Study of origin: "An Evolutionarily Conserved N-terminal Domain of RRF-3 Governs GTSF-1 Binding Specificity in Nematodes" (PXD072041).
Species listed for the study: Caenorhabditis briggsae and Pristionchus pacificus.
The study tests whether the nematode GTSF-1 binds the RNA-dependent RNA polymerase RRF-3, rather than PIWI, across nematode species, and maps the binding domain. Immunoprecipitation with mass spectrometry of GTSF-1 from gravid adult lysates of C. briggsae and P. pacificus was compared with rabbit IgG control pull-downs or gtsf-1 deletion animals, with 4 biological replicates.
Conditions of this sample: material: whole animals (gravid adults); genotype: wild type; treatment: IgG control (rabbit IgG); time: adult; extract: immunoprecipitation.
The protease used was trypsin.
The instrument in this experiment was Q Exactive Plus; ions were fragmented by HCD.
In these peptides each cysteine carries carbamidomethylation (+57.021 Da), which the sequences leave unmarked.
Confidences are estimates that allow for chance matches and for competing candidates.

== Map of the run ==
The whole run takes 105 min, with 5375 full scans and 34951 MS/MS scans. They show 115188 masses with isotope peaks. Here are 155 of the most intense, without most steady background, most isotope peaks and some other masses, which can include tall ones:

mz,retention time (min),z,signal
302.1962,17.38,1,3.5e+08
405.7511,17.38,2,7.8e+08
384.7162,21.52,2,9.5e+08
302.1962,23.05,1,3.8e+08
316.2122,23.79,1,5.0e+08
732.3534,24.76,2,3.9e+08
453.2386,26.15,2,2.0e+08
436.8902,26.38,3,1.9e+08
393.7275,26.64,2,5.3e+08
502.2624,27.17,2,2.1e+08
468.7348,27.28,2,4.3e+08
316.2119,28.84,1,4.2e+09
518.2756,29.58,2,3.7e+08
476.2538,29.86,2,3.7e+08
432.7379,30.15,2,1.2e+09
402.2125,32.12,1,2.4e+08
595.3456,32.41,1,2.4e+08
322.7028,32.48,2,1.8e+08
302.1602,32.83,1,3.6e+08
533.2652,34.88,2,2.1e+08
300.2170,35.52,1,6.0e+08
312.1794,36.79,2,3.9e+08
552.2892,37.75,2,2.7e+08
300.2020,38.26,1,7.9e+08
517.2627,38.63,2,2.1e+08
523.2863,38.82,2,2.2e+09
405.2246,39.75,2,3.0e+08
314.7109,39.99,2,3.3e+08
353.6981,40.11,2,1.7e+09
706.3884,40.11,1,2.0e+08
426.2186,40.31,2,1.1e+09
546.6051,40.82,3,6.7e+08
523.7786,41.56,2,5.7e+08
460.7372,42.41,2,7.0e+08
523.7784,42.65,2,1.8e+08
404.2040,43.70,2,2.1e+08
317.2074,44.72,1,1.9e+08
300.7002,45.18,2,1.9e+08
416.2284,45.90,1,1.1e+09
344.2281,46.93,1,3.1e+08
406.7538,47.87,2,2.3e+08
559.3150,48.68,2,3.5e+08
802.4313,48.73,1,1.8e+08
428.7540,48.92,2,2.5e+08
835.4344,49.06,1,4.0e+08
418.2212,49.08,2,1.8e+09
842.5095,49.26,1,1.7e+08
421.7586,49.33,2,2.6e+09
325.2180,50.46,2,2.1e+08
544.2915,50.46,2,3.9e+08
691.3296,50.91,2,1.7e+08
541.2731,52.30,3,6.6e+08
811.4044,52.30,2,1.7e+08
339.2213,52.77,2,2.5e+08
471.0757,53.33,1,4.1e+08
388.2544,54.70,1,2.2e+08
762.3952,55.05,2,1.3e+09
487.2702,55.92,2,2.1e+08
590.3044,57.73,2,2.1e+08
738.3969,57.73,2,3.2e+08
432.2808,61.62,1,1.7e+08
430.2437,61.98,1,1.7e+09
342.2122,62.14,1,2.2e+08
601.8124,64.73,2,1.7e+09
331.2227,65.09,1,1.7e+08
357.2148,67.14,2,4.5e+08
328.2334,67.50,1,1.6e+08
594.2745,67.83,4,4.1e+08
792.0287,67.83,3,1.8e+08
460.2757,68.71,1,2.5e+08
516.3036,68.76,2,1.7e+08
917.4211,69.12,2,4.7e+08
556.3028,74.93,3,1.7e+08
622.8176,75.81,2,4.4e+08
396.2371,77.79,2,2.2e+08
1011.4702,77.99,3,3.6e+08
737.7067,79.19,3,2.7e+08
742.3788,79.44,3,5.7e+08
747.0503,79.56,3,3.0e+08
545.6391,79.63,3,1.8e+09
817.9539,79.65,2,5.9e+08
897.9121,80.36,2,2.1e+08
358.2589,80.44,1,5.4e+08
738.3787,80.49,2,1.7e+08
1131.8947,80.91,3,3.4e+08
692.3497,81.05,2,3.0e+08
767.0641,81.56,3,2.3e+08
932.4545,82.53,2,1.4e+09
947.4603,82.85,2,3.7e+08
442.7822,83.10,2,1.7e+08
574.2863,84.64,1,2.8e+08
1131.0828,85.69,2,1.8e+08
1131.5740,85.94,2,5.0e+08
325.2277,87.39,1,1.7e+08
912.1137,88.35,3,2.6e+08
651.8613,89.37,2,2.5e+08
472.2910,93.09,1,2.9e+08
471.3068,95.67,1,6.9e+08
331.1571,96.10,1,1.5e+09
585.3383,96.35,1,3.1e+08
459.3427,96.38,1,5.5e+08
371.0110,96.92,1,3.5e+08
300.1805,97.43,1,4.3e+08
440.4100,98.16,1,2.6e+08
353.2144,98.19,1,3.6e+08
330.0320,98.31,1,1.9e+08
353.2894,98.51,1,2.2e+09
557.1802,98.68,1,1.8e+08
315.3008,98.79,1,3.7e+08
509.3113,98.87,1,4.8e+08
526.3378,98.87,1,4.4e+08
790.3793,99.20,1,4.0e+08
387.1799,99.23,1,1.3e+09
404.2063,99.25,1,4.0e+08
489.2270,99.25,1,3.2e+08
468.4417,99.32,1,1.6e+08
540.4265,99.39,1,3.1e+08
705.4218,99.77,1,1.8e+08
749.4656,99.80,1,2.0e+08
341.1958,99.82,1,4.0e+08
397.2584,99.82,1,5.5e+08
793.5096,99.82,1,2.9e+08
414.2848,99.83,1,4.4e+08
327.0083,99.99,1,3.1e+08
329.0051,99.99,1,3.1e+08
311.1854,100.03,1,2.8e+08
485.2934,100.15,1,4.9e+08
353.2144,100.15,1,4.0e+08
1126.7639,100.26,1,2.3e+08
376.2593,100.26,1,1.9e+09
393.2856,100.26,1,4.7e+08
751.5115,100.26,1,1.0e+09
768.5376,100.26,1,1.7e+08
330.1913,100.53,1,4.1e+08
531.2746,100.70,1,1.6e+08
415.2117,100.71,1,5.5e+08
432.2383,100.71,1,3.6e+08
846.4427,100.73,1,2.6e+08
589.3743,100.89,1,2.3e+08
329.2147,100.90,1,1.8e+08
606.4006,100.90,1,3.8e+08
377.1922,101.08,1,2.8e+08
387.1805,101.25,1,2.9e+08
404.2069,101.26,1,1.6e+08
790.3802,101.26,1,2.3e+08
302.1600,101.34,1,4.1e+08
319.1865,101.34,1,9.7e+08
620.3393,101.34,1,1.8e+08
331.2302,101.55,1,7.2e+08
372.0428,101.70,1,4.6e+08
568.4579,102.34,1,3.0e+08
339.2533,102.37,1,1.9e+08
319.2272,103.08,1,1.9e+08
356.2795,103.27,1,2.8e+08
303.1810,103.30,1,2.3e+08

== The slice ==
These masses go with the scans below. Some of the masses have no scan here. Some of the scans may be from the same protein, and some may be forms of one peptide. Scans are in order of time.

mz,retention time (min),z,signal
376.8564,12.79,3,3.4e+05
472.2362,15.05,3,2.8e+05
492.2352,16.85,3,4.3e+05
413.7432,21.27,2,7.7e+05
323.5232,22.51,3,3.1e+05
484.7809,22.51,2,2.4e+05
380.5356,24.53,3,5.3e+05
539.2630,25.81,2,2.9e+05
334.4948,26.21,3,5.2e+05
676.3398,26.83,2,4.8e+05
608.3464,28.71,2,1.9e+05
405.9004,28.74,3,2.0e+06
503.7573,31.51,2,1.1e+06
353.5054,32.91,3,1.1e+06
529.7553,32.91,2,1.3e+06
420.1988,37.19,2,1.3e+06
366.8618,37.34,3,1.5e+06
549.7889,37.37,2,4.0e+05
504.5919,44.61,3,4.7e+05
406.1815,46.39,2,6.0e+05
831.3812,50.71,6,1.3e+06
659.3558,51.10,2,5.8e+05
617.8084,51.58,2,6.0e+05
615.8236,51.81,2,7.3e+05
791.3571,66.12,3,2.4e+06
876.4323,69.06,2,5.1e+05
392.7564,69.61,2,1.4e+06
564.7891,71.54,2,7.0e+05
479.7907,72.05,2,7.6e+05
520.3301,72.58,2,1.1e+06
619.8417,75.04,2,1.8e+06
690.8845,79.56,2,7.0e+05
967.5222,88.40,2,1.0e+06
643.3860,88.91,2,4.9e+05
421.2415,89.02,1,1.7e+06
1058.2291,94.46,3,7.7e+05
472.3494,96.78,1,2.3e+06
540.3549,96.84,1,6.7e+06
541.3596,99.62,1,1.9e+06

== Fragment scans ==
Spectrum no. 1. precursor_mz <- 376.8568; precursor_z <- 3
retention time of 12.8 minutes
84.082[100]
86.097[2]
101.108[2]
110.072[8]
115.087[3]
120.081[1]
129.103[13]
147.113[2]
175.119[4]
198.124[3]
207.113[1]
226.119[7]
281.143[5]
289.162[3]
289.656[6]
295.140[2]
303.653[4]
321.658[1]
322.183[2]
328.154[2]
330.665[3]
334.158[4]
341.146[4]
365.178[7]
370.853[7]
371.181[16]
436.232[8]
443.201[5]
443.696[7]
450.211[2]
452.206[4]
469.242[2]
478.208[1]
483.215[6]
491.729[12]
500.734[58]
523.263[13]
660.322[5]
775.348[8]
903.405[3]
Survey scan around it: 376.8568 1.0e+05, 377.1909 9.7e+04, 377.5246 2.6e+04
Peak assignments: 175.119: y_1+; 289.162: y_2+; 436.232: y_3+; 523.263: y_4+; 660.322: y_5+; 330.665: y_5++; 775.348: y_6+; 903.405: y_7+; 452.206: y_7++; 500.734: y_8++; 334.158: y_8+++; 469.242: b_4+; 303.653: b_5++; 321.658: y_5-H2O++; 443.201: y_7-H2O++; 443.696: y_7-NH3++; 491.729: y_8-H2O++; 226.119: b_4-H2O++; 295.140: b_5-NH3++; 101.108: a_1+; 370.853: precursor-H2O+++; 371.181: precursor-NH3+++; 341.146: int(PQD); 478.208: int(PQDH); 84.082: Imm-K-NH3; 110.072: Imm-H; 120.081: Imm-F
Leading candidate: KPQDHSFNR
ID confidence: 99%
Source protein: Pqn-22 (WBGene00091797, A0A2A6C496, Pristionchus pacificus)

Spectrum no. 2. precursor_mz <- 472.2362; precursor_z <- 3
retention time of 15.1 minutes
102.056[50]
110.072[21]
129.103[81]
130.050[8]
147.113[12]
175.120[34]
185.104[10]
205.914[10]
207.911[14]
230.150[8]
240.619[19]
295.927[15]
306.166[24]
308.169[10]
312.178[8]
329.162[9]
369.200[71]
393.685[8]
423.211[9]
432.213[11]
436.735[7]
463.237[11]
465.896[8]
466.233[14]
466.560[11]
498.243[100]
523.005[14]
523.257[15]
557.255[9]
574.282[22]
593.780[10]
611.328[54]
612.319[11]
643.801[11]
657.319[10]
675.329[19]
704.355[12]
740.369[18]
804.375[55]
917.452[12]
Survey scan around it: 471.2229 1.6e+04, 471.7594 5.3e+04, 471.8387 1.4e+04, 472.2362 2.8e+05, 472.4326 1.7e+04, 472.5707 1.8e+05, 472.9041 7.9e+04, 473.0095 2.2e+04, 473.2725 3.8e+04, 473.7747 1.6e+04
Peak assignments: 175.120: y_1+; 312.178: y_2+; 369.200: y_3+; 185.104: y_3++; 498.243: y_4+; 611.328: y_5+; 306.166: y_5++; 740.369: y_6+; 643.801: y_11++; 230.150: b_2+; 574.282: b_5+; 675.329: b_6+; 804.375: b_7+; 917.452: b_8+; 240.619: y_4-H2O++; 557.255: b_5-NH3+; 657.319: b_6-H2O+; 329.162: b_6-H2O++; 393.685: b_7-H2O++; 466.233: precursor-H2O+++; 466.560: precursor-NH3+++; 102.056: Imm-E; 110.072: Imm-H
Leading candidate: KTTQDTEIEGHR
ID confidence: 99%
Source protein: Major sperm protein (WBGene00098124, A0A2A6BLN1, Pristionchus pacificus)

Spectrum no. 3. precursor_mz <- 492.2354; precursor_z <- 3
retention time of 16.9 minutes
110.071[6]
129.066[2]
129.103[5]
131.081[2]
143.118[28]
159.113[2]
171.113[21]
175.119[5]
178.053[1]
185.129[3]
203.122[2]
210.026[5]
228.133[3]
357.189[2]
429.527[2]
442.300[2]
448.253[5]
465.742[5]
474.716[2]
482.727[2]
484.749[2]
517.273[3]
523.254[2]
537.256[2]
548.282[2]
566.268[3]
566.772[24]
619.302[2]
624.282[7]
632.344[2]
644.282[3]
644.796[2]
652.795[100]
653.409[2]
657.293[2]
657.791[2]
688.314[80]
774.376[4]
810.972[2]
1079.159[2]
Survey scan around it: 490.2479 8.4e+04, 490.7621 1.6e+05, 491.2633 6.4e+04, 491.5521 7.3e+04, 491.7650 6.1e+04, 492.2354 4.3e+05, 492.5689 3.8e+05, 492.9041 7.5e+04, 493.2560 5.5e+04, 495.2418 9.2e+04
Peak assignments: 175.119: y_1+; 548.282: y_6+; 774.376: y_8+; 465.742: y_9++; 523.254: y_10++; 566.772: y_11++; 624.282: y_12++; 652.795: y_13++; 688.314: y_14++; 171.113: b_2+; 228.133: b_3+; 644.282: y_13-NH3++; 143.118: a_2+; 129.066: int(AG)
Leading candidate: VAGDSDRPEGGATSR
ID confidence: 98%
Source protein: Putative neurobeachin homolog (WBGene00090272, A0A2A6BPH6, Pristionchus pacificus)

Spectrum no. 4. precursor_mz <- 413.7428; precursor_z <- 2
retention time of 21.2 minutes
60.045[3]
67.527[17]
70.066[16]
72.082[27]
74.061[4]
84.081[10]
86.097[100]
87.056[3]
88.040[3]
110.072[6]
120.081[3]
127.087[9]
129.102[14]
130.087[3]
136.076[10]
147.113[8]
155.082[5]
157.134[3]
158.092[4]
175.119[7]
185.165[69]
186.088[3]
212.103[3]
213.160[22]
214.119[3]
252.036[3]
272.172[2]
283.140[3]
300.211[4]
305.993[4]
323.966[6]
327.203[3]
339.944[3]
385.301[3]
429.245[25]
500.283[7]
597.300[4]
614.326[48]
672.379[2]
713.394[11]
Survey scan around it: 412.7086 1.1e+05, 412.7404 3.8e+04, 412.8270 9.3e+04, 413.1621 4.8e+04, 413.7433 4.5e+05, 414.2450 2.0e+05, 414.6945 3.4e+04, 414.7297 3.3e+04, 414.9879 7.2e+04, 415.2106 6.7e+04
Peak assignments: 147.113: y_1+; 429.245: y_4+; 500.283: y_5+; 614.326: y_6+; 713.394: y_7+; 213.160: b_2+; 327.203: b_3+; 129.102: y_1-H2O+; 130.087: y_1-NH3+; 597.300: y_6-NH3+; 185.165: a_2+; 158.092: int(NA-CO); 186.088: int(NA); 212.103: int(PN); 214.119: int(VN); 283.140: int(NAP); 70.066: Imm-P; 72.082: Imm-V; 84.081: Imm-K-NH3; 86.097: Imm-L/I; 87.056: Imm-N
Leading candidate: IVNAPNAK
ID confidence: 99%
Source protein: Iron-sulfur clusters transporter ABCB7, mitochondrial (WBGene00278051, A0A8R1YXL0, Pristionchus pacificus)

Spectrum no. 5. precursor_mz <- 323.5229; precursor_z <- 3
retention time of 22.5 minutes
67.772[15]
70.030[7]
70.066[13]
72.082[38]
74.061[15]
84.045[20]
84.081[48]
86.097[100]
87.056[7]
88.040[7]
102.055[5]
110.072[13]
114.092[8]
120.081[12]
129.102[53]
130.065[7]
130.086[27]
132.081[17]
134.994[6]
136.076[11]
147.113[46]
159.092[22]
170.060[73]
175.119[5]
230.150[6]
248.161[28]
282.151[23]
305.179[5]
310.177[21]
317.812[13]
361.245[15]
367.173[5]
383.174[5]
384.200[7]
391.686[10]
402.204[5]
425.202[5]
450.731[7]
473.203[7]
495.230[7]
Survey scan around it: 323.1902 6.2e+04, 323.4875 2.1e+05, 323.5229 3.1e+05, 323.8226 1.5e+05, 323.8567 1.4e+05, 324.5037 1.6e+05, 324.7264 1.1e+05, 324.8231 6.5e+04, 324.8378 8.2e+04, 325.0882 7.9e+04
Peak assignments: 147.113: y_1+; 74.061: y_1++; 248.161: y_2+; 361.245: y_3+; 367.173: b_4+; 495.230: b_5+; 129.102: y_1-H2O+; 130.086: y_1-NH3+; 230.150: y_2-H2O+; 84.045: Imm-Q-NH3; 84.081: Imm-K-NH3; 86.097: Imm-L/I; 110.072: Imm-H
Leading candidate: GTHAQLLTK
ID confidence: 99%
Source protein: Iron-sulfur clusters transporter ABCB7, mitochondrial (WBGene00278051, A0A8R1YXL0, Pristionchus pacificus)

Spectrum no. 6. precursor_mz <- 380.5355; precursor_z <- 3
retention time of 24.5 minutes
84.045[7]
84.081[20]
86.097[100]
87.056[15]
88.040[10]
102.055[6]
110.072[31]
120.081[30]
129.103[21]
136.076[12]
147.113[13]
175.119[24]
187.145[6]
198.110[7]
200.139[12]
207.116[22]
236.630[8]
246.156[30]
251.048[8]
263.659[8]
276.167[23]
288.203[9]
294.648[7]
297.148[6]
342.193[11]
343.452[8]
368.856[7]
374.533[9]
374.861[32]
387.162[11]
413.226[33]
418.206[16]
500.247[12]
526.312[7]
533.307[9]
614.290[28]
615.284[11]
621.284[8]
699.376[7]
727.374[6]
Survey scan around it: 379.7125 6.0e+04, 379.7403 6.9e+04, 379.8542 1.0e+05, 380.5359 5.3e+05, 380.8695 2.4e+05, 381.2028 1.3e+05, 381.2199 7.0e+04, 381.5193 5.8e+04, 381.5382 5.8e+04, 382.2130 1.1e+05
Peak assignments: 175.119: y_1+; 276.167: y_2+; 413.226: y_3+; 207.116: y_3++; 526.312: y_4+; 263.659: y_4++; 342.193: y_8+++; 387.162: b_3+; 500.247: b_4+; 614.290: b_5+; 727.374: b_6+; 198.110: y_3-H2O++; 88.040: a_1+; 699.376: a_6+; 374.533: precursor-H2O+++; 374.861: precursor-NH3+++; 86.097: Imm-L/I; 87.056: Imm-N; 110.072: Imm-H
Leading candidate: DRDINLHTR
ID confidence: 99%
Source protein: Pyridine nucleotide-disulfide oxidoreductase (WBGene00105576, A0A2A6CCN2, Pristionchus pacificus)

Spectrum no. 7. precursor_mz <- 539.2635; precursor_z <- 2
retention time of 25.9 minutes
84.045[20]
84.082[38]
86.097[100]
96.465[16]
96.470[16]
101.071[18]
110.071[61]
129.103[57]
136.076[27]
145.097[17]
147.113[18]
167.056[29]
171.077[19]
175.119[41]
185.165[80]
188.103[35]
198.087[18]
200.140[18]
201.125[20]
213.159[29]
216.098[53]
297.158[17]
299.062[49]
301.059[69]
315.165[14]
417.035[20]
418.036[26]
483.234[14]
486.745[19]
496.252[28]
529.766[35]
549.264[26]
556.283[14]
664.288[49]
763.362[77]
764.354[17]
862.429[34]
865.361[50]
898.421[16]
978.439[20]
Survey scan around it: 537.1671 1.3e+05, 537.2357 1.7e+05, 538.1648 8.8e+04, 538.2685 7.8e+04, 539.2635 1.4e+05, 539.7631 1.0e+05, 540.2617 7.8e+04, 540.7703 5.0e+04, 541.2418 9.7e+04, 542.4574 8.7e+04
Peak assignments: none made
Leading candidate: unidentified

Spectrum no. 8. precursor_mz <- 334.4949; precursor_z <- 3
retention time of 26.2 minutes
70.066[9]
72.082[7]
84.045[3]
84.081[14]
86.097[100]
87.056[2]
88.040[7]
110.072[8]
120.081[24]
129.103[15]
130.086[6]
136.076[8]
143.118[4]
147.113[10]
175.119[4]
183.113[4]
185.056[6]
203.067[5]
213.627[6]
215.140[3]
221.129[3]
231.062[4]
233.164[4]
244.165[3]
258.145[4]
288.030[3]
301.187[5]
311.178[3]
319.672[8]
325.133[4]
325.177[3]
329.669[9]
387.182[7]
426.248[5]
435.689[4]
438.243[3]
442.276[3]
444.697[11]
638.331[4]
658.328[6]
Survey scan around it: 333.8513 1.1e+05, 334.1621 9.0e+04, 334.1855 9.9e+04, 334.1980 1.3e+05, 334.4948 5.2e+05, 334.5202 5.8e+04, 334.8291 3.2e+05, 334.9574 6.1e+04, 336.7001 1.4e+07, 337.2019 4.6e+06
Peak assignments: 147.113: y_1+; 244.165: y_2+; 301.187: y_3+; 438.243: y_4+; 658.328: y_6+; 329.669: y_6++; 387.182: y_7++; 444.697: y_8++; 129.103: y_1-H2O+; 130.086: y_1-NH3+; 435.689: y_8-H2O++; 203.067: int(DD-CO); 231.062: int(DD); 70.066: Imm-P; 84.081: Imm-K-NH3; 86.097: Imm-L/I; 88.040: Imm-D; 110.072: Imm-H; 136.076: Imm-Y
Leading candidate: IDDGYHGPK
ID confidence: 99%
Source protein: fatty acid amide hydrolase (WBGene00102795, A0A2A6CGV1, Pristionchus pacificus)

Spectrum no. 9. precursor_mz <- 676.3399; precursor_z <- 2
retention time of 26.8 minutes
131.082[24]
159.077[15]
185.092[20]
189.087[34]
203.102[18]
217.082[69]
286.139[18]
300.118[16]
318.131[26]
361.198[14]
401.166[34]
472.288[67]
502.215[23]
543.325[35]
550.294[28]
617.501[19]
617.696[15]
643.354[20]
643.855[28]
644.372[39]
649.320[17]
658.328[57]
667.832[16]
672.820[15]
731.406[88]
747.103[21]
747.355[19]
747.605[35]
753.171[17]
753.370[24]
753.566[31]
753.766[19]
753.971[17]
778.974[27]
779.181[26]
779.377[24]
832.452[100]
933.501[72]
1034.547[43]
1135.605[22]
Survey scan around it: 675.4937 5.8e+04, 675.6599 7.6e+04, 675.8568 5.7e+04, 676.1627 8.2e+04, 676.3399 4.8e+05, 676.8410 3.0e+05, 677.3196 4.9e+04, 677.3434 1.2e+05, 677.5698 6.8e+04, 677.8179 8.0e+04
Peak assignments: 472.288: y_4+; 543.325: y_5+; 644.372: y_6+; 731.406: y_7+; 832.452: y_8+; 933.501: y_9+; 1034.547: y_10+; 1135.605: y_11+; 217.082: b_2+; 318.131: b_3+; 300.118: b_3-H2O+; 401.166: b_4-H2O+; 502.215: b_5-H2O+; 189.087: a_2+; 667.832: precursor-NH3++; 185.092: int(TT-H2O); 203.102: int(TT)
Leading candidate: SETTTTSTAPVTR
ID confidence: 99%
Source protein: Pqn-22 (WBGene00091797, A0A2A6C496, Pristionchus pacificus)

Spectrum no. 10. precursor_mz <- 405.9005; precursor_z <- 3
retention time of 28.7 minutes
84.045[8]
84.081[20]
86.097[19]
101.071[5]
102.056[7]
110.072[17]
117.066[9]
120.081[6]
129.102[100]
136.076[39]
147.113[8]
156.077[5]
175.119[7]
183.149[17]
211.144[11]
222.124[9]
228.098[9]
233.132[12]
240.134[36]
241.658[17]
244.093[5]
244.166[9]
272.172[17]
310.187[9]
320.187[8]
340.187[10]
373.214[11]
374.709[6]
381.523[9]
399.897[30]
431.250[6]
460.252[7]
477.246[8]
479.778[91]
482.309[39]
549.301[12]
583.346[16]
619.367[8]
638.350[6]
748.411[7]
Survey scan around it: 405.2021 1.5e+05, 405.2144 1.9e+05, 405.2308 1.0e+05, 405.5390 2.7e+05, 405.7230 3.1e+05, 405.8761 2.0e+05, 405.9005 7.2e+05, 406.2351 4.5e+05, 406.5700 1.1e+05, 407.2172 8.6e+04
Peak assignments: 175.119: y_1+; 272.172: y_2+; 482.309: y_4+; 241.658: y_4++; 619.367: y_5+; 310.187: y_5++; 748.411: y_6+; 374.709: y_6++; 431.250: y_7++; 479.778: y_8++; 320.187: y_8+++; 240.134: b_2-H2O+; 102.056: a_1+; 399.897: precursor-H2O+++; 183.149: int(PL-CO); 211.144: int(PL); 340.187: int(PLE); 477.246: int(PLEH); 84.045: Imm-E-H2O; 84.081: Imm-K-NH3; 86.097: Imm-L/I; 110.072: Imm-H
Leading candidate: EKPLEHPIPR
ID confidence: 99%
Source protein: Pqn-22 (WBGene00091797, A0A2A6C496, Pristionchus pacificus)

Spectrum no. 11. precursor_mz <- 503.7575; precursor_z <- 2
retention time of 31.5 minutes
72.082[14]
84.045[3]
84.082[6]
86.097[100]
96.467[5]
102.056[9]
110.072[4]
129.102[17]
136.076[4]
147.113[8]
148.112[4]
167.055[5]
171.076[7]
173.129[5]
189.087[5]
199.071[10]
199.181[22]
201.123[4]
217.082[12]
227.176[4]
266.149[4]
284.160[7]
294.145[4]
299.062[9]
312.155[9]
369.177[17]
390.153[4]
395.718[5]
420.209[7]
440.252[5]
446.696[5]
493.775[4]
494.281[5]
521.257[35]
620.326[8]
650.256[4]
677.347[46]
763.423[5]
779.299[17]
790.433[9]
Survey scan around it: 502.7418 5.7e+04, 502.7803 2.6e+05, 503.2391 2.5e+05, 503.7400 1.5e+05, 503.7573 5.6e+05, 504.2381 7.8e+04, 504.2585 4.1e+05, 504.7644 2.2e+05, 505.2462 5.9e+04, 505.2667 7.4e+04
Peak assignments: 147.113: y_1+; 420.209: y_4+; 521.257: y_5+; 620.326: y_6+; 677.347: y_7+; 790.433: y_8+; 395.718: y_8++; 217.082: b_2+; 129.102: y_1-H2O+; 199.071: b_2-H2O+; 312.155: b_3-H2O+; 369.177: b_4-H2O+; 102.056: a_1+; 189.087: a_2+; 173.129: int(SI-CO); 201.123: int(SI); 72.082: Imm-V; 84.045: Imm-E-H2O; 84.082: Imm-K-NH3; 86.097: Imm-L/I
Leading candidate: ESIGVTGTDK
ID confidence: 99%
Source protein: fatty acid amide hydrolase (WBGene00102795, A0A2A6CGV1, Pristionchus pacificus)

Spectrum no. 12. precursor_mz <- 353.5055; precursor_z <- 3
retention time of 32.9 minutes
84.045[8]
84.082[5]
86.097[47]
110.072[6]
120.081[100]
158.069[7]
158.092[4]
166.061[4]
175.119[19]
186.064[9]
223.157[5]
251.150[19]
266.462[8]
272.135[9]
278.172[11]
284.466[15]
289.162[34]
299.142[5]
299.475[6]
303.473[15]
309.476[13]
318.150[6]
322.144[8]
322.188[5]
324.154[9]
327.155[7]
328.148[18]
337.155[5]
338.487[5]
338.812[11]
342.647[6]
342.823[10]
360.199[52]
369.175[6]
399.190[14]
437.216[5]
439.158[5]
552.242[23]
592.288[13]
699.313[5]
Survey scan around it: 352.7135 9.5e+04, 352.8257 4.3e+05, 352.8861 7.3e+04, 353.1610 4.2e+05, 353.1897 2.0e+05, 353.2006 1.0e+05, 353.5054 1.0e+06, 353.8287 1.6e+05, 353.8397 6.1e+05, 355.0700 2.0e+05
Peak assignments: 175.119: y_1+; 289.162: y_2+; 360.199: y_3+; 251.150: b_2+; 322.188: b_3+; 437.216: b_4+; 552.242: b_5+; 699.313: b_6+; 158.092: y_1-NH3+; 272.135: y_2-NH3+; 223.157: a_2+; 439.158: int(HADD); 86.097: Imm-L/I; 110.072: Imm-H; 120.081: Imm-F
Leading candidate: LHADDFANR
ID confidence: 99%
Source protein: Pqn-22 (WBGene00091797, A0A2A6C496, Pristionchus pacificus)

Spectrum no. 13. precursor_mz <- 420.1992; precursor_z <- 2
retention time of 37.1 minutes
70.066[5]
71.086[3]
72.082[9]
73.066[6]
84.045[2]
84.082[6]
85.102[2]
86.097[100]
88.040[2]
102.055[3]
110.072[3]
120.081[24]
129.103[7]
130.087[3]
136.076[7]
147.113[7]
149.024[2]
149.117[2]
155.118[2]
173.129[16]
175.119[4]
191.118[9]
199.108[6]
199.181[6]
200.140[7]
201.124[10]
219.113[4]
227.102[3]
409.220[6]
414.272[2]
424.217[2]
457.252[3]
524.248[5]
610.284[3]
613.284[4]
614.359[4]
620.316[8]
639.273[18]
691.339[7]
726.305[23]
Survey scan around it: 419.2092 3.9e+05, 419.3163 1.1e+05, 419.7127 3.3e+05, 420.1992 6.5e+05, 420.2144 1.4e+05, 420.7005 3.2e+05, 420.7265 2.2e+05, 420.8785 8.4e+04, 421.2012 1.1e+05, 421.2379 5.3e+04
Peak assignments: 175.119: y_1+; 409.220: y_3+; 524.248: y_4+; 639.273: y_5+; 726.305: y_6+; 201.124: b_2+; 173.129: a_2+; 86.097: Imm-L/I; 88.040: Imm-D; 120.081: Imm-F
Leading candidate: LSDDFSR
ID confidence: 85%
Not ruled out: something else 15%
Source protein: Dehydrogenase (WBGene00109215, A0A2A6BKC7, Pristionchus pacificus)

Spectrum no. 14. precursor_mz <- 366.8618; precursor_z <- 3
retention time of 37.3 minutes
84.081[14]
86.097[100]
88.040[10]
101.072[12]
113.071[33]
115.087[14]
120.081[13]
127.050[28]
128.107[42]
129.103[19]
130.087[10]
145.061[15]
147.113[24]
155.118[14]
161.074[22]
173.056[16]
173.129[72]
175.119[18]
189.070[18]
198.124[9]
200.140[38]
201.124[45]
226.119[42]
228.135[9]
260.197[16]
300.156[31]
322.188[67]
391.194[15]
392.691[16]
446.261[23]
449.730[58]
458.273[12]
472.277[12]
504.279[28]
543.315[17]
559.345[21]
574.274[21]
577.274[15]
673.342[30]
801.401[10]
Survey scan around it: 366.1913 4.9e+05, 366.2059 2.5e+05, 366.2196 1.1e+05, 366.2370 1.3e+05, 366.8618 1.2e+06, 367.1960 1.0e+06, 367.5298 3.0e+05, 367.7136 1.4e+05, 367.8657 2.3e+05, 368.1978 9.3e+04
Peak assignments: 175.119: y_1+; 322.188: y_2+; 574.274: y_4+; 673.342: y_5+; 801.401: y_6+; 449.730: y_7++; 300.156: y_7+++; 201.124: b_2+; 392.691: y_6-NH3++; 173.129: a_2+; 577.274: int(PQVHD); 88.040: Imm-D; 101.072: Imm-Q; 120.081: Imm-F
Leading candidate: VTPQVHDFR
ID confidence: 99%
Source protein: Inositol-3-phosphate synthase (WBGene00107970, A0A2A6CYX5, Pristionchus pacificus)

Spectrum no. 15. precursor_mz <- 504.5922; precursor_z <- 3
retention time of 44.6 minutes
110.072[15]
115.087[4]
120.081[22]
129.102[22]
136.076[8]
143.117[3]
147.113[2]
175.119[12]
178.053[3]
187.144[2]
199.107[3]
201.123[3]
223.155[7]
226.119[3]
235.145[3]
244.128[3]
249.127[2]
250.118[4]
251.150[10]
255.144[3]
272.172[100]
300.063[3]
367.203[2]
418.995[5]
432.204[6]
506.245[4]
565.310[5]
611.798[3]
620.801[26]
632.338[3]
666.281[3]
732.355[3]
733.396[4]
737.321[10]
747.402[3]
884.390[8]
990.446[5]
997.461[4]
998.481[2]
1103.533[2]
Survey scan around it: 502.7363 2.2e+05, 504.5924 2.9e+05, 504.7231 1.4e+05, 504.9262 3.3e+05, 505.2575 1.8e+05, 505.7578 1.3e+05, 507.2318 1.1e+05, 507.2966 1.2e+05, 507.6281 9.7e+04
Peak assignments: 175.119: y_1+; 272.172: y_2+; 251.150: b_2+; 666.281: b_6+; 737.321: b_7+; 884.390: b_8+; 620.801: b_11++; 255.144: y_2-NH3+; 611.798: b_11-H2O++; 223.155: a_2+; 244.128: int(KD); 110.072: Imm-H; 120.081: Imm-F
Leading candidate: HLNEDGAFIKDPR
ID confidence: 90%
Source protein: Major sperm protein (WBGene00098124, A0A2A6BLN1, Pristionchus pacificus)

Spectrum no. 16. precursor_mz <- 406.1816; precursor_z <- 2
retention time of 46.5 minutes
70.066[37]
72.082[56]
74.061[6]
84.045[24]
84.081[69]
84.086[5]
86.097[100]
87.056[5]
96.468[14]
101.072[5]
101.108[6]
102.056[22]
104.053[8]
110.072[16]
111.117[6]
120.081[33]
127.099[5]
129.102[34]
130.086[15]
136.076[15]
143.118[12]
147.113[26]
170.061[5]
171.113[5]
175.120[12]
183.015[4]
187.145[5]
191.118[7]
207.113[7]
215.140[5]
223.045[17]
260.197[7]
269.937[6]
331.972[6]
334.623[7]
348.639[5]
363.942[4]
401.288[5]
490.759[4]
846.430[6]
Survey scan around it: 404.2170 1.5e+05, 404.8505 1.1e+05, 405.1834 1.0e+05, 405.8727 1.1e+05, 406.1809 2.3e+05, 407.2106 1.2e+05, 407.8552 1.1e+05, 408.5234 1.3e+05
Peak assignments: none made
Leading candidate: no reliable match

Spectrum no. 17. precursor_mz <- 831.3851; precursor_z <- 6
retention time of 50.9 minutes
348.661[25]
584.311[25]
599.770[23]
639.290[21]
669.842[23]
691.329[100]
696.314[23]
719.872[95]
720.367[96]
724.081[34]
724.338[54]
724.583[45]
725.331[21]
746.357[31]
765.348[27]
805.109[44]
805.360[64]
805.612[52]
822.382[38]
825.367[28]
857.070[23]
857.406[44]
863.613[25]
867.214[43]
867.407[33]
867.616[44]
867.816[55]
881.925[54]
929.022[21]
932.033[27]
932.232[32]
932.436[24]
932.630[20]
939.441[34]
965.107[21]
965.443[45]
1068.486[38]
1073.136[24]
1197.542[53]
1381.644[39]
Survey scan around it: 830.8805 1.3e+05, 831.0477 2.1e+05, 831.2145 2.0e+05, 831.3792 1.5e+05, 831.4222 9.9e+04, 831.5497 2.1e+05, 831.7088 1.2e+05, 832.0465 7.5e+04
Peak assignments: none made
Leading candidate: no peptide assigned

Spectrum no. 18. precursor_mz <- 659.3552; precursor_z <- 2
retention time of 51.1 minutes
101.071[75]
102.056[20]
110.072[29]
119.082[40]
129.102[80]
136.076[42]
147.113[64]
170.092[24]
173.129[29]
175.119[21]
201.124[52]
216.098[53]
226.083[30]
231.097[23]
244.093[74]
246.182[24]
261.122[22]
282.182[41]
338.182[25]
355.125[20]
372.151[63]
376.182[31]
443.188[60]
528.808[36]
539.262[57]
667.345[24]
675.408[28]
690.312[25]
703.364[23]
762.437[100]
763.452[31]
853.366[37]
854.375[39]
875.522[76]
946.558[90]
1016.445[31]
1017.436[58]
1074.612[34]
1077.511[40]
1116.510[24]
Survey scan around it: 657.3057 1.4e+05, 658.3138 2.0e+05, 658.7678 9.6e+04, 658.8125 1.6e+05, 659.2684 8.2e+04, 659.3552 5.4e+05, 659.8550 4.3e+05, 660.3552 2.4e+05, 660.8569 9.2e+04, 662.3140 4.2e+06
Peak assignments: 147.113: y_1+; 246.182: y_2+; 675.408: y_6+; 762.437: y_7+; 875.522: y_8+; 946.558: y_9+; 1074.612: y_10+; 244.093: b_2+; 372.151: b_3+; 443.188: b_4+; 129.102: y_1-H2O+; 528.808: y_10-H2O++; 226.083: b_2-H2O+; 355.125: b_3-NH3+; 216.098: a_2+; 173.129: int(LS-CO); 201.124: int(LS); 101.071: Imm-Q; 102.056: Imm-E
Leading candidate: NEQALSSTQLVK
ID confidence: 99%
Source protein: Iron-sulfur clusters transporter ABCB7, mitochondrial (WBGene00278051, A0A8R1YXL0, Pristionchus pacificus)

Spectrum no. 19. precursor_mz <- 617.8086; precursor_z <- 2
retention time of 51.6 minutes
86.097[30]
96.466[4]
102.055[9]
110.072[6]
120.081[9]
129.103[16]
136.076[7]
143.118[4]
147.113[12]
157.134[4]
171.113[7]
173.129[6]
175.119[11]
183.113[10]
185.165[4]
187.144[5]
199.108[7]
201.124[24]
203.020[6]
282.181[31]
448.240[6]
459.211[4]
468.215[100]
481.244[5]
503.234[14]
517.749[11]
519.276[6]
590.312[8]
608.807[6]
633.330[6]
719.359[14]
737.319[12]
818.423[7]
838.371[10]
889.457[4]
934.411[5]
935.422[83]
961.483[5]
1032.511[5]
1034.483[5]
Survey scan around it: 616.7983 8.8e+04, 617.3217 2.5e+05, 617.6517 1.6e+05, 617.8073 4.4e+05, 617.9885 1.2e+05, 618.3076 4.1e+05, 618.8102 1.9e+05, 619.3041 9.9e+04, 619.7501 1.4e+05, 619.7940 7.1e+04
Peak assignments: none made
Leading candidate: unknown

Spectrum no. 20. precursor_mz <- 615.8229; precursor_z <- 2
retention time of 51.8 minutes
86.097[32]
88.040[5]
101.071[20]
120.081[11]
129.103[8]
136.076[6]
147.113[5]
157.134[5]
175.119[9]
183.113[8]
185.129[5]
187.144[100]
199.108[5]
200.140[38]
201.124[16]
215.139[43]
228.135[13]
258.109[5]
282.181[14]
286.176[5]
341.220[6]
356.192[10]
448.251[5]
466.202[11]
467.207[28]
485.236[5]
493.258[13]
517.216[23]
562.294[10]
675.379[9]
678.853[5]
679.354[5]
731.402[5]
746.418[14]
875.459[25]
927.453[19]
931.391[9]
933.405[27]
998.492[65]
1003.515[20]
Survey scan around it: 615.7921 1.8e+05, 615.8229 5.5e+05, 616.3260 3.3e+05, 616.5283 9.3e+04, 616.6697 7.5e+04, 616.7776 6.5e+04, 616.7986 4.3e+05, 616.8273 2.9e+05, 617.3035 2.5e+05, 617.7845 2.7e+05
Peak assignments: 175.119: y_1+; 448.251: y_4+; 562.294: y_5+; 675.379: y_6+; 746.418: y_7+; 875.459: y_8+; 1003.515: y_9+; 228.135: b_2+; 356.192: b_3+; 485.236: b_4+; 493.258: y_9-H2O++; 200.140: a_2+; 86.097: Imm-L/I; 101.071: Imm-Q
Leading candidate: NLQEALNTTAR
ID confidence: 90%
Source protein: CHK kinase-like domain-containing protein (WBGene00095510, A0A8R1U553, Pristionchus pacificus)

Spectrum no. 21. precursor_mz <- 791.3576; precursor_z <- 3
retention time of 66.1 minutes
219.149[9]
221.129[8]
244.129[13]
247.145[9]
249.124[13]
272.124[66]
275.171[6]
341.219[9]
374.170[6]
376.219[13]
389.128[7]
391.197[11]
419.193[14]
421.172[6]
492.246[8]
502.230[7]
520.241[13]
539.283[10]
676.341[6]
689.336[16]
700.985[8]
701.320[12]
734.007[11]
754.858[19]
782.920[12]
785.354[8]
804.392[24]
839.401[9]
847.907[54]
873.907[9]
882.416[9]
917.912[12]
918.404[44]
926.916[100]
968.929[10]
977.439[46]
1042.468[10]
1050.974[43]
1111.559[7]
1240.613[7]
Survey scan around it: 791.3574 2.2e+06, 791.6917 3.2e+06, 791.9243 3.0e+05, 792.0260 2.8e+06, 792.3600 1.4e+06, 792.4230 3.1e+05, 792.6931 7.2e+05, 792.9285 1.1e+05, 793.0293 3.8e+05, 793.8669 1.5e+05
Peak assignments: none made
Leading candidate: unassigned
Seems to contain ions of: GDVFTCSVMHEALHNHYTQK, 3+, precursor 792.03. Ions: 272.124: b_3+; 275.171: y_2+; 376.219: y_3+; 419.193: b_4+; 520.241: b_5+; 539.283: y_4+; 676.341: y_5+; 1111.559: y_9+; 1240.613: y_10+

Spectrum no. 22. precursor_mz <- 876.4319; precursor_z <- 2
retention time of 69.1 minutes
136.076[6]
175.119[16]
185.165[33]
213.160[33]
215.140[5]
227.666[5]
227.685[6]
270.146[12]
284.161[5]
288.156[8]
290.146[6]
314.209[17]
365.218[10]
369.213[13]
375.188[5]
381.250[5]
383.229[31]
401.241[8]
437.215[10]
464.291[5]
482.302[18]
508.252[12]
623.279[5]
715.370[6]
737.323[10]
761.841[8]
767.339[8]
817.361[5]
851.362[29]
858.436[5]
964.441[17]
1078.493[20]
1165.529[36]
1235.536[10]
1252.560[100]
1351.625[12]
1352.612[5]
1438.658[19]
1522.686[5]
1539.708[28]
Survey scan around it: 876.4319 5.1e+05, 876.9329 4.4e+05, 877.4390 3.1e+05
Peak assignments: 175.119: y_1+; 290.146: y_2+; 437.215: y_3+; 508.252: y_4+; 623.279: y_5+; 737.323: y_6+; 851.362: y_7+; 964.441: y_8+; 1078.493: y_9+; 1165.529: y_10+; 1252.560: y_11+; 1351.625: y_12+; 1438.658: y_13+; 1539.708: y_14+; 213.160: b_2+; 314.209: b_3+; 401.241: b_4+; 1235.536: y_11-NH3+; 1522.686: y_14-NH3+; 761.841: y_14-NH3++; 383.229: b_4-H2O+; 482.302: b_5-H2O+; 185.165: a_2+; 215.140: int(IT); 270.146: int(TSV-H2O); 288.156: int(TSV); 375.188: int(TSVS)
Leading candidate: VITSVSSNLNNDAFDR
ID confidence: 99%
Source protein: Pqn-22 (WBGene00091797, A0A2A6C496, Pristionchus pacificus)

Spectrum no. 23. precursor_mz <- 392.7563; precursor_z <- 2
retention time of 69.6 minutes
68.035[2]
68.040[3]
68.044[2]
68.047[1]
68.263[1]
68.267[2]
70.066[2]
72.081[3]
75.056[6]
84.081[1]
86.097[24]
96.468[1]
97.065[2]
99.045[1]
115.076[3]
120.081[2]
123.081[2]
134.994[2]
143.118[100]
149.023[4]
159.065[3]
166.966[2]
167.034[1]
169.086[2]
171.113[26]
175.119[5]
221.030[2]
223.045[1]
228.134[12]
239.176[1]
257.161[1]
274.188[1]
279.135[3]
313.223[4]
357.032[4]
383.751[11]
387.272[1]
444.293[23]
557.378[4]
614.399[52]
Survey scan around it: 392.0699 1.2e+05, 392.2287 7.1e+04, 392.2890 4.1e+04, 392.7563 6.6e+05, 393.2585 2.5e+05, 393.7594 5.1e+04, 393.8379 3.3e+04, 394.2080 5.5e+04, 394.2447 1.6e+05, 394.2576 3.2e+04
Peak assignments: 175.119: y_1+; 274.188: y_2+; 387.272: y_3+; 444.293: y_4+; 557.378: y_5+; 614.399: y_6+; 171.113: b_2+; 228.134: b_3+; 257.161: y_2-NH3+; 143.118: a_2+; 383.751: precursor-H2O++; 72.081: Imm-V; 86.097: Imm-L/I
Leading candidate: GIGLGIVR
ID confidence: 50%
Not ruled out: GIGLGLVR 50%
The sequence fits with Ile and with Leu.
Source protein: Dehydrogenase (WBGene00109215, A0A2A6BKC7, Pristionchus pacificus)

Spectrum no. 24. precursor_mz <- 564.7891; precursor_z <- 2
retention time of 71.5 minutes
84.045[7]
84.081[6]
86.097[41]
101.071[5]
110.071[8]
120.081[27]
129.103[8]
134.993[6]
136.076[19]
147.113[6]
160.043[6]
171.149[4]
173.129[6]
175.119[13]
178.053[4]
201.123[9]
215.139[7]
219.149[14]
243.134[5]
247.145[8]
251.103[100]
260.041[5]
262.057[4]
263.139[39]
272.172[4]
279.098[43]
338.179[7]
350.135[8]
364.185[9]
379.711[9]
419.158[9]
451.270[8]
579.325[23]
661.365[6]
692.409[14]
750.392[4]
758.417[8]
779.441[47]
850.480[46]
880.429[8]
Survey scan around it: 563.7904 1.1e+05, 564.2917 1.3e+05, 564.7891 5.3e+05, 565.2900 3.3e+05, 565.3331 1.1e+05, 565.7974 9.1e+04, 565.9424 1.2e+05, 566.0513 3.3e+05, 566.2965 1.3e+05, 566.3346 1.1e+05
Peak assignments: 175.119: y_1+; 338.179: y_2+; 451.270: y_3+; 579.325: y_4+; 692.409: y_5+; 779.441: y_6+; 850.480: y_7+; 279.098: b_2+; 350.135: b_3+; 419.158: b_4-H2O+; 251.103: a_2+; 173.129: int(SI-CO); 201.123: int(SI); 84.045: Imm-Q-NH3; 86.097: Imm-L/I; 101.071: Imm-Q; 136.076: Imm-Y
Leading candidate: DYASIQLYR
ID confidence: 99%
Source protein: fatty acid amide hydrolase (WBGene00102795, A0A2A6CGV1, Pristionchus pacificus)

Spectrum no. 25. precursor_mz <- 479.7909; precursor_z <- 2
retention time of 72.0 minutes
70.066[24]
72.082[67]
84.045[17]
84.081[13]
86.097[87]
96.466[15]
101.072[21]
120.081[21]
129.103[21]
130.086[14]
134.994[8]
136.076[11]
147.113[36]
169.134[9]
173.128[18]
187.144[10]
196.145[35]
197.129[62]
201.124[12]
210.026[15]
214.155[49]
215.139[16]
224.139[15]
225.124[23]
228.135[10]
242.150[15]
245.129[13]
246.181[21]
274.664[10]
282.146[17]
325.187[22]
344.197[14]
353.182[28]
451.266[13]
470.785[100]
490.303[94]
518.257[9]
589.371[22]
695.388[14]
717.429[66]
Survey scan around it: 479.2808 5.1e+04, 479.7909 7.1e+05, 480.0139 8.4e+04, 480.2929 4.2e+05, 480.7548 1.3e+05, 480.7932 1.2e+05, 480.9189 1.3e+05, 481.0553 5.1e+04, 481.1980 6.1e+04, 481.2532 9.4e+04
Peak assignments: 147.113: y_1+; 246.181: y_2+; 490.303: y_4+; 589.371: y_5+; 717.429: y_7+; 242.150: b_2+; 129.103: y_1-H2O+; 130.086: y_1-NH3+; 224.139: b_2-H2O+; 225.124: b_2-NH3+; 282.146: b_3-NH3+; 353.182: b_4-NH3+; 451.266: b_5-H2O+; 695.388: b_7-H2O+; 101.072: a_1+; 214.155: a_2+; 470.785: precursor-H2O++; 169.134: int(VP-CO); 197.129: int(VP); 228.135: int(GAV); 245.129: int(PF); 325.187: int(GAVP); 344.197: int(VPF); 70.066: Imm-P; 72.082: Imm-V; 84.045: Imm-Q-NH3; 84.081: Imm-K-NH3; 86.097: Imm-L/I; 120.081: Imm-F
Leading candidate: QLGAVPFVK
ID confidence: 99%
Source protein: fatty acid amide hydrolase (WBGene00102795, A0A2A6CGV1, Pristionchus pacificus)

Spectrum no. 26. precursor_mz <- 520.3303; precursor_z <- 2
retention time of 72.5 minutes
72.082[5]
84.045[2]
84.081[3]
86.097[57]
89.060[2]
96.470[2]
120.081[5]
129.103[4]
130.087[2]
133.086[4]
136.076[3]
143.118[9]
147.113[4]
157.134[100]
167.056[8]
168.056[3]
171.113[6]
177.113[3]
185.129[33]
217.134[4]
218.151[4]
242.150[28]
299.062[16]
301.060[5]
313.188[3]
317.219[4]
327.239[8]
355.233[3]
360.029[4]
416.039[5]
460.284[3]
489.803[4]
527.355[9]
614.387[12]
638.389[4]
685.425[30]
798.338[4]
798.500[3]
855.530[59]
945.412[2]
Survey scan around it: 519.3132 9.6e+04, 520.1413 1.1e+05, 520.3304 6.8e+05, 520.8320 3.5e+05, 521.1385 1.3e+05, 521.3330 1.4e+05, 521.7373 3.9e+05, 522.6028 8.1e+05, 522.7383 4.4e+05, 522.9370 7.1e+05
Peak assignments: 147.113: y_1+; 218.151: y_2+; 317.219: y_3+; 527.355: y_5+; 614.387: y_6+; 685.425: y_7+; 855.530: y_9+; 185.129: b_2+; 242.150: b_3+; 355.233: b_4+; 129.103: y_1-H2O+; 130.087: y_1-NH3+; 157.134: a_2+; 327.239: a_4+; 143.118: int(IG-CO); 171.113: int(IG); 72.082: Imm-V; 84.081: Imm-K-NH3; 86.097: Imm-L/I
Leading candidate: AIGLASPLVAK
ID confidence: 99%
Source protein: Inositol-3-phosphate synthase (WBGene00107970, A0A2A6CYX5, Pristionchus pacificus)

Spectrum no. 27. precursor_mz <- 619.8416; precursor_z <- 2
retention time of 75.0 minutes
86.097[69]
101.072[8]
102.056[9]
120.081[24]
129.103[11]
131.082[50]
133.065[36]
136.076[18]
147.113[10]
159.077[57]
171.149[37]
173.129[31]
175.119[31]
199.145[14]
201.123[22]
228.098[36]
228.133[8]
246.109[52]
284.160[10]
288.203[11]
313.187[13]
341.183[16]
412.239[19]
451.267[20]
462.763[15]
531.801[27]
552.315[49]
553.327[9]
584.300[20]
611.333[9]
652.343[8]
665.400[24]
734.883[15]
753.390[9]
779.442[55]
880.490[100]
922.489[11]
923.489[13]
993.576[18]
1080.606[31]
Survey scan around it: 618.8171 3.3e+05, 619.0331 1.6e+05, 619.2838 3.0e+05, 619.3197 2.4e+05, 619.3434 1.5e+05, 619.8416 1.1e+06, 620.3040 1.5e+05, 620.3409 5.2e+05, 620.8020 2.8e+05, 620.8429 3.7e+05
Peak assignments: 175.119: y_1+; 288.203: y_2+; 451.267: y_3+; 552.315: y_4+; 665.400: y_5+; 779.442: y_6+; 880.490: y_7+; 993.576: y_8+; 1080.606: y_9+; 159.077: b_2+; 246.109: b_3+; 531.801: y_9-H2O++; 228.098: b_3-H2O+; 341.183: b_4-H2O+; 131.082: a_2+; 611.333: precursor-NH3++; 173.129: int(SL-CO); 201.123: int(SL); 228.133: int(NL); 86.097: Imm-L/I; 136.076: Imm-Y
Leading candidate: SASLTNLTYIR
ID confidence: 99%
Source protein: Pqn-22 (WBGene00091797, A0A2A6C496, Pristionchus pacificus)

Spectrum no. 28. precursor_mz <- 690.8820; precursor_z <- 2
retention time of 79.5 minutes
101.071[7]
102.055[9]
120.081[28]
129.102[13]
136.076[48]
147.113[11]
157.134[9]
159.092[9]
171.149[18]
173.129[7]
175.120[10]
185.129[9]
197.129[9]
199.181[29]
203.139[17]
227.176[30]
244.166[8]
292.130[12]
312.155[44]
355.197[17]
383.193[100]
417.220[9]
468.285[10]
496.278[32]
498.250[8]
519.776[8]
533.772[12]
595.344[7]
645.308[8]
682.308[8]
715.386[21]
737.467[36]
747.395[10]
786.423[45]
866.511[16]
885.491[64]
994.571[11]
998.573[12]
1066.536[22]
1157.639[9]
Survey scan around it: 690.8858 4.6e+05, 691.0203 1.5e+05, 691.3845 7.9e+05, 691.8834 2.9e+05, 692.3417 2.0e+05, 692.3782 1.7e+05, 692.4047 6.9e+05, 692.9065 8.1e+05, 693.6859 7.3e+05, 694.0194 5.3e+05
Peak assignments: 175.120: y_1+; 417.220: y_3+; 786.423: y_7+; 885.491: y_8+; 998.573: y_9+; 312.155: b_3+; 383.193: b_4+; 496.278: b_5+; 595.344: b_6+; 355.197: a_4+; 468.285: a_5+; 157.134: int(IA-CO); 185.129: int(IA); 197.129: int(VP); 101.071: Imm-Q
Leading candidate: (-17.03)-QSIALVPKGSQNR
ID confidence: 75%
Not ruled out: something else 25%
Source protein: Uncharacterized protein (WBGene00281254, A0A2A6BHZ9, Pristionchus pacificus), if the peptide is right

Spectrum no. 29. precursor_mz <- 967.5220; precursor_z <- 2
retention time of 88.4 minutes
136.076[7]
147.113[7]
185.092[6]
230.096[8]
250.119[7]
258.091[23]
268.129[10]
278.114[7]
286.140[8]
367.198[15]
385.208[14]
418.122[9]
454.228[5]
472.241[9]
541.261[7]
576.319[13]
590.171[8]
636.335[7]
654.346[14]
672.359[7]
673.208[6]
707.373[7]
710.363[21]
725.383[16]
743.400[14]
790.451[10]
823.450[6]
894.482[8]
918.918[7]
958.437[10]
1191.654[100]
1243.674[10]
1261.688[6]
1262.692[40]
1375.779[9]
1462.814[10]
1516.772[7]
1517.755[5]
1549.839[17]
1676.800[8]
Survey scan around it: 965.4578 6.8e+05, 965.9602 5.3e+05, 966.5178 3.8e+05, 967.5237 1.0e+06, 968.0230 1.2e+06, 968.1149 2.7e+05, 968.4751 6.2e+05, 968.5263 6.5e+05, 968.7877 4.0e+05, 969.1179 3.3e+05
Peak assignments: 710.363: y_5+; 823.450: y_6+; 894.482: y_7+; 1191.654: y_10+; 1262.692: y_11+; 1375.779: y_12+; 1462.814: y_13+; 1549.839: y_14+; 185.092: b_2+; 286.140: b_3+; 385.208: b_4+; 472.241: b_5+; 672.359: b_7+; 743.400: b_8+; 268.129: b_3-H2O+; 367.198: b_4-H2O+; 454.228: b_5-H2O+; 541.261: b_6-H2O+; 654.346: b_7-H2O+; 725.383: b_8-H2O+; 136.076: Imm-Y
Leading candidate: SPTVSSLAPSLALPQYFR
ID confidence: 99%
Source protein: Pqn-22 (WBGene00091797, A0A2A6C496, Pristionchus pacificus)

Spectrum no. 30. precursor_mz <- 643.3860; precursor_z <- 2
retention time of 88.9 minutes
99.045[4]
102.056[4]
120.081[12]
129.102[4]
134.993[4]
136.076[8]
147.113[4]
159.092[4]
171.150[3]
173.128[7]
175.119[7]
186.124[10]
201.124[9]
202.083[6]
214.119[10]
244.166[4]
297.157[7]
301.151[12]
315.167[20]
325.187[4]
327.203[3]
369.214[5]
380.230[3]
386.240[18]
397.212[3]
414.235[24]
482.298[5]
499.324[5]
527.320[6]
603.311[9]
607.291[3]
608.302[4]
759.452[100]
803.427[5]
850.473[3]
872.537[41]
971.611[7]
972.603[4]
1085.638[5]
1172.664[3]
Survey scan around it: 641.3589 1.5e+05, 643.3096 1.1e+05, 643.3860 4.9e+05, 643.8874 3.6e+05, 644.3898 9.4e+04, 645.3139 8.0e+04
Peak assignments: 175.119: y_1+; 759.452: y_6+; 380.230: y_6++; 872.537: y_7+; 971.611: y_8+; 1085.638: y_9+; 201.124: b_2+; 315.167: b_3+; 414.235: b_4+; 527.320: b_5+; 297.157: b_3-H2O+; 397.212: b_4-NH3+; 173.128: a_2+; 386.240: a_4+; 499.324: a_5+; 186.124: int(NV-CO); 202.083: int(SN); 214.119: int(NV); 301.151: int(SNV); 325.187: int(PLN); 327.203: int(NVL); 120.081: Imm-F
Leading candidate: LSNVLPLNFLR
ID confidence: 99%
Source protein: Major sperm protein (WBGene00098124, A0A2A6BLN1, Pristionchus pacificus)

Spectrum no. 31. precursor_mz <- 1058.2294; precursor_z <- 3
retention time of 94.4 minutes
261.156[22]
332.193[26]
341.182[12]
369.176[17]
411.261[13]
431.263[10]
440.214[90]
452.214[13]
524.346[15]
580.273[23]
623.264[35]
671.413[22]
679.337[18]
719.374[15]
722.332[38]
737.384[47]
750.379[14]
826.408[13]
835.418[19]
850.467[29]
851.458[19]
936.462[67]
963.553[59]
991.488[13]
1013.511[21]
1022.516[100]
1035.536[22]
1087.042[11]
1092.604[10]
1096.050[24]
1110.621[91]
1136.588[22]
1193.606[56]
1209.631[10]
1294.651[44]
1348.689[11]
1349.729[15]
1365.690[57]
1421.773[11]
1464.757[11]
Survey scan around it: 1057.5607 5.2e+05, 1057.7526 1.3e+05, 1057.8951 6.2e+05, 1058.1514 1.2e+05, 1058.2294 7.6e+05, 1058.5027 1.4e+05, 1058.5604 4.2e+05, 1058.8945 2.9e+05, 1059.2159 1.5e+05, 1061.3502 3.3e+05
Peak assignments: none made
Leading candidate: unassigned

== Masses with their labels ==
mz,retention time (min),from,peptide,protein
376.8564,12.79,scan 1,KPQDHSFNR,Pqn-22 (A0A2A6C496)
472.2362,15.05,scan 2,KTTQDTEIEGHR,Major sperm protein (A0A2A6BLN1)
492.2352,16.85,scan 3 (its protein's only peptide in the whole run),VAGDSDRPEGGATSR,Putative neurobeachin homolog (A0A2A6BPH6) (rests on one peptide)
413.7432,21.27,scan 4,IVNAPNAK,"Iron-sulfur clusters transporter ABCB7, mitochondrial (A0A8R1YXL0)"
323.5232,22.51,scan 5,GTHAQLLTK,"Iron-sulfur clusters transporter ABCB7, mitochondrial (A0A8R1YXL0)"
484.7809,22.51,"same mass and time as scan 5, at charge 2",GTHAQLLTK,"Iron-sulfur clusters transporter ABCB7, mitochondrial (A0A8R1YXL0)"
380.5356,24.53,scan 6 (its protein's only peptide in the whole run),DRDINLHTR,Pyridine nucleotide-disulfide oxidoreductase (A0A2A6CCN2) (rests on one peptide)
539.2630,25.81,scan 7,not assigned,-
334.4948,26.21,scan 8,IDDGYHGPK,fatty acid amide hydrolase (A0A2A6CGV1)
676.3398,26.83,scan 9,SETTTTSTAPVTR,Pqn-22 (A0A2A6C496)
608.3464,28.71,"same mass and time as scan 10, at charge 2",EKPLEHPIPR,Pqn-22 (A0A2A6C496)
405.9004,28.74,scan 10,EKPLEHPIPR,Pqn-22 (A0A2A6C496)
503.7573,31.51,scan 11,ESIGVTGTDK,fatty acid amide hydrolase (A0A2A6CGV1)
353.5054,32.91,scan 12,LHADDFANR,Pqn-22 (A0A2A6C496)
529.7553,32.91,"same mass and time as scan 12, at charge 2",LHADDFANR,Pqn-22 (A0A2A6C496)
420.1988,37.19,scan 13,LSDDFSR,Dehydrogenase (A0A2A6BKC7)
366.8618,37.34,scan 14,VTPQVHDFR,Inositol-3-phosphate synthase (A0A2A6CYX5)
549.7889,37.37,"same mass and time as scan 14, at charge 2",VTPQVHDFR,Inositol-3-phosphate synthase (A0A2A6CYX5)
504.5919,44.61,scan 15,HLNEDGAFIKDPR,Major sperm protein (A0A2A6BLN1)
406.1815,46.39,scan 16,not assigned,-
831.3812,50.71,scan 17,not assigned,-
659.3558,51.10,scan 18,NEQALSSTQLVK,"Iron-sulfur clusters transporter ABCB7, mitochondrial (A0A8R1YXL0)"
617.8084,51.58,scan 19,not assigned,-
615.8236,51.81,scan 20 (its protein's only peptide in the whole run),NLQEALNTTAR,CHK kinase-like domain-containing protein (A0A8R1U553) (rests on one peptide)
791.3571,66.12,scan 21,not assigned,-
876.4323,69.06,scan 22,VITSVSSNLNNDAFDR,Pqn-22 (A0A2A6C496)
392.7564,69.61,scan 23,GIGLGIVR (I or L uncertain),Dehydrogenase (A0A2A6BKC7)
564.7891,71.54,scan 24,DYASIQLYR,fatty acid amide hydrolase (A0A2A6CGV1)
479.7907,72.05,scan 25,QLGAVPFVK,fatty acid amide hydrolase (A0A2A6CGV1)
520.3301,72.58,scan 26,AIGLASPLVAK,Inositol-3-phosphate synthase (A0A2A6CYX5)
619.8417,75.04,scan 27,SASLTNLTYIR,Pqn-22 (A0A2A6C496)
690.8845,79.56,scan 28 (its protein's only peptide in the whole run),(-17.03)-QSIALVPKGSQNR (uncertain),"Uncharacterized protein (A0A2A6BHZ9), if the peptide is right (rests on one peptide)"
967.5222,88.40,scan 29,SPTVSSLAPSLALPQYFR,Pqn-22 (A0A2A6C496)
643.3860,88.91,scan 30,LSNVLPLNFLR,Major sperm protein (A0A2A6BLN1)
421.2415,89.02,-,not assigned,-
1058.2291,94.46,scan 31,not assigned,-
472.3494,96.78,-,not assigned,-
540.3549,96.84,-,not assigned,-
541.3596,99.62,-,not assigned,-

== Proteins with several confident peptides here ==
- Scans 1, 9, 10, 12, 22, 27 and 29: 7 peptides of Pqn-22 (WBGene00091797, A0A2A6C496, Pristionchus pacificus). These scans cover residues 55-93, 184-192, 202-210, 1100-1112 and 1683-1698 of its 1791 residues.
- Scans 2, 15 and 30: 3 peptides of Major sperm protein (WBGene00098124, A0A2A6BLN1, Pristionchus pacificus). These scans cover residues 358-380 and 412-424 of its 764 residues.
- Scans 4, 5 and 18: 3 peptides of Iron-sulfur clusters transporter ABCB7, mitochondrial (WBGene00278051, A0A8R1YXL0, Pristionchus pacificus). These scans cover residues 59-70, 404-411 and 638-646 of its 695 residues.
- Scans 8, 11, 24 and 25: 4 peptides of fatty acid amide hydrolase (WBGene00102795, A0A2A6CGV1, Pristionchus pacificus). These scans cover residues 158-167, 191-199, 281-289 and 468-476 of its 603 residues.
- Scans 13 and 23: 2 peptides of Dehydrogenase (WBGene00109215, A0A2A6BKC7, Pristionchus pacificus). These scans cover residues 320-327 and 403-409 of its 563 residues.
- Scans 14 and 26: 2 peptides of Inositol-3-phosphate synthase (WBGene00107970, A0A2A6CYX5, Pristionchus pacificus). These scans cover residues 60-68 and 535-545 of its 560 residues.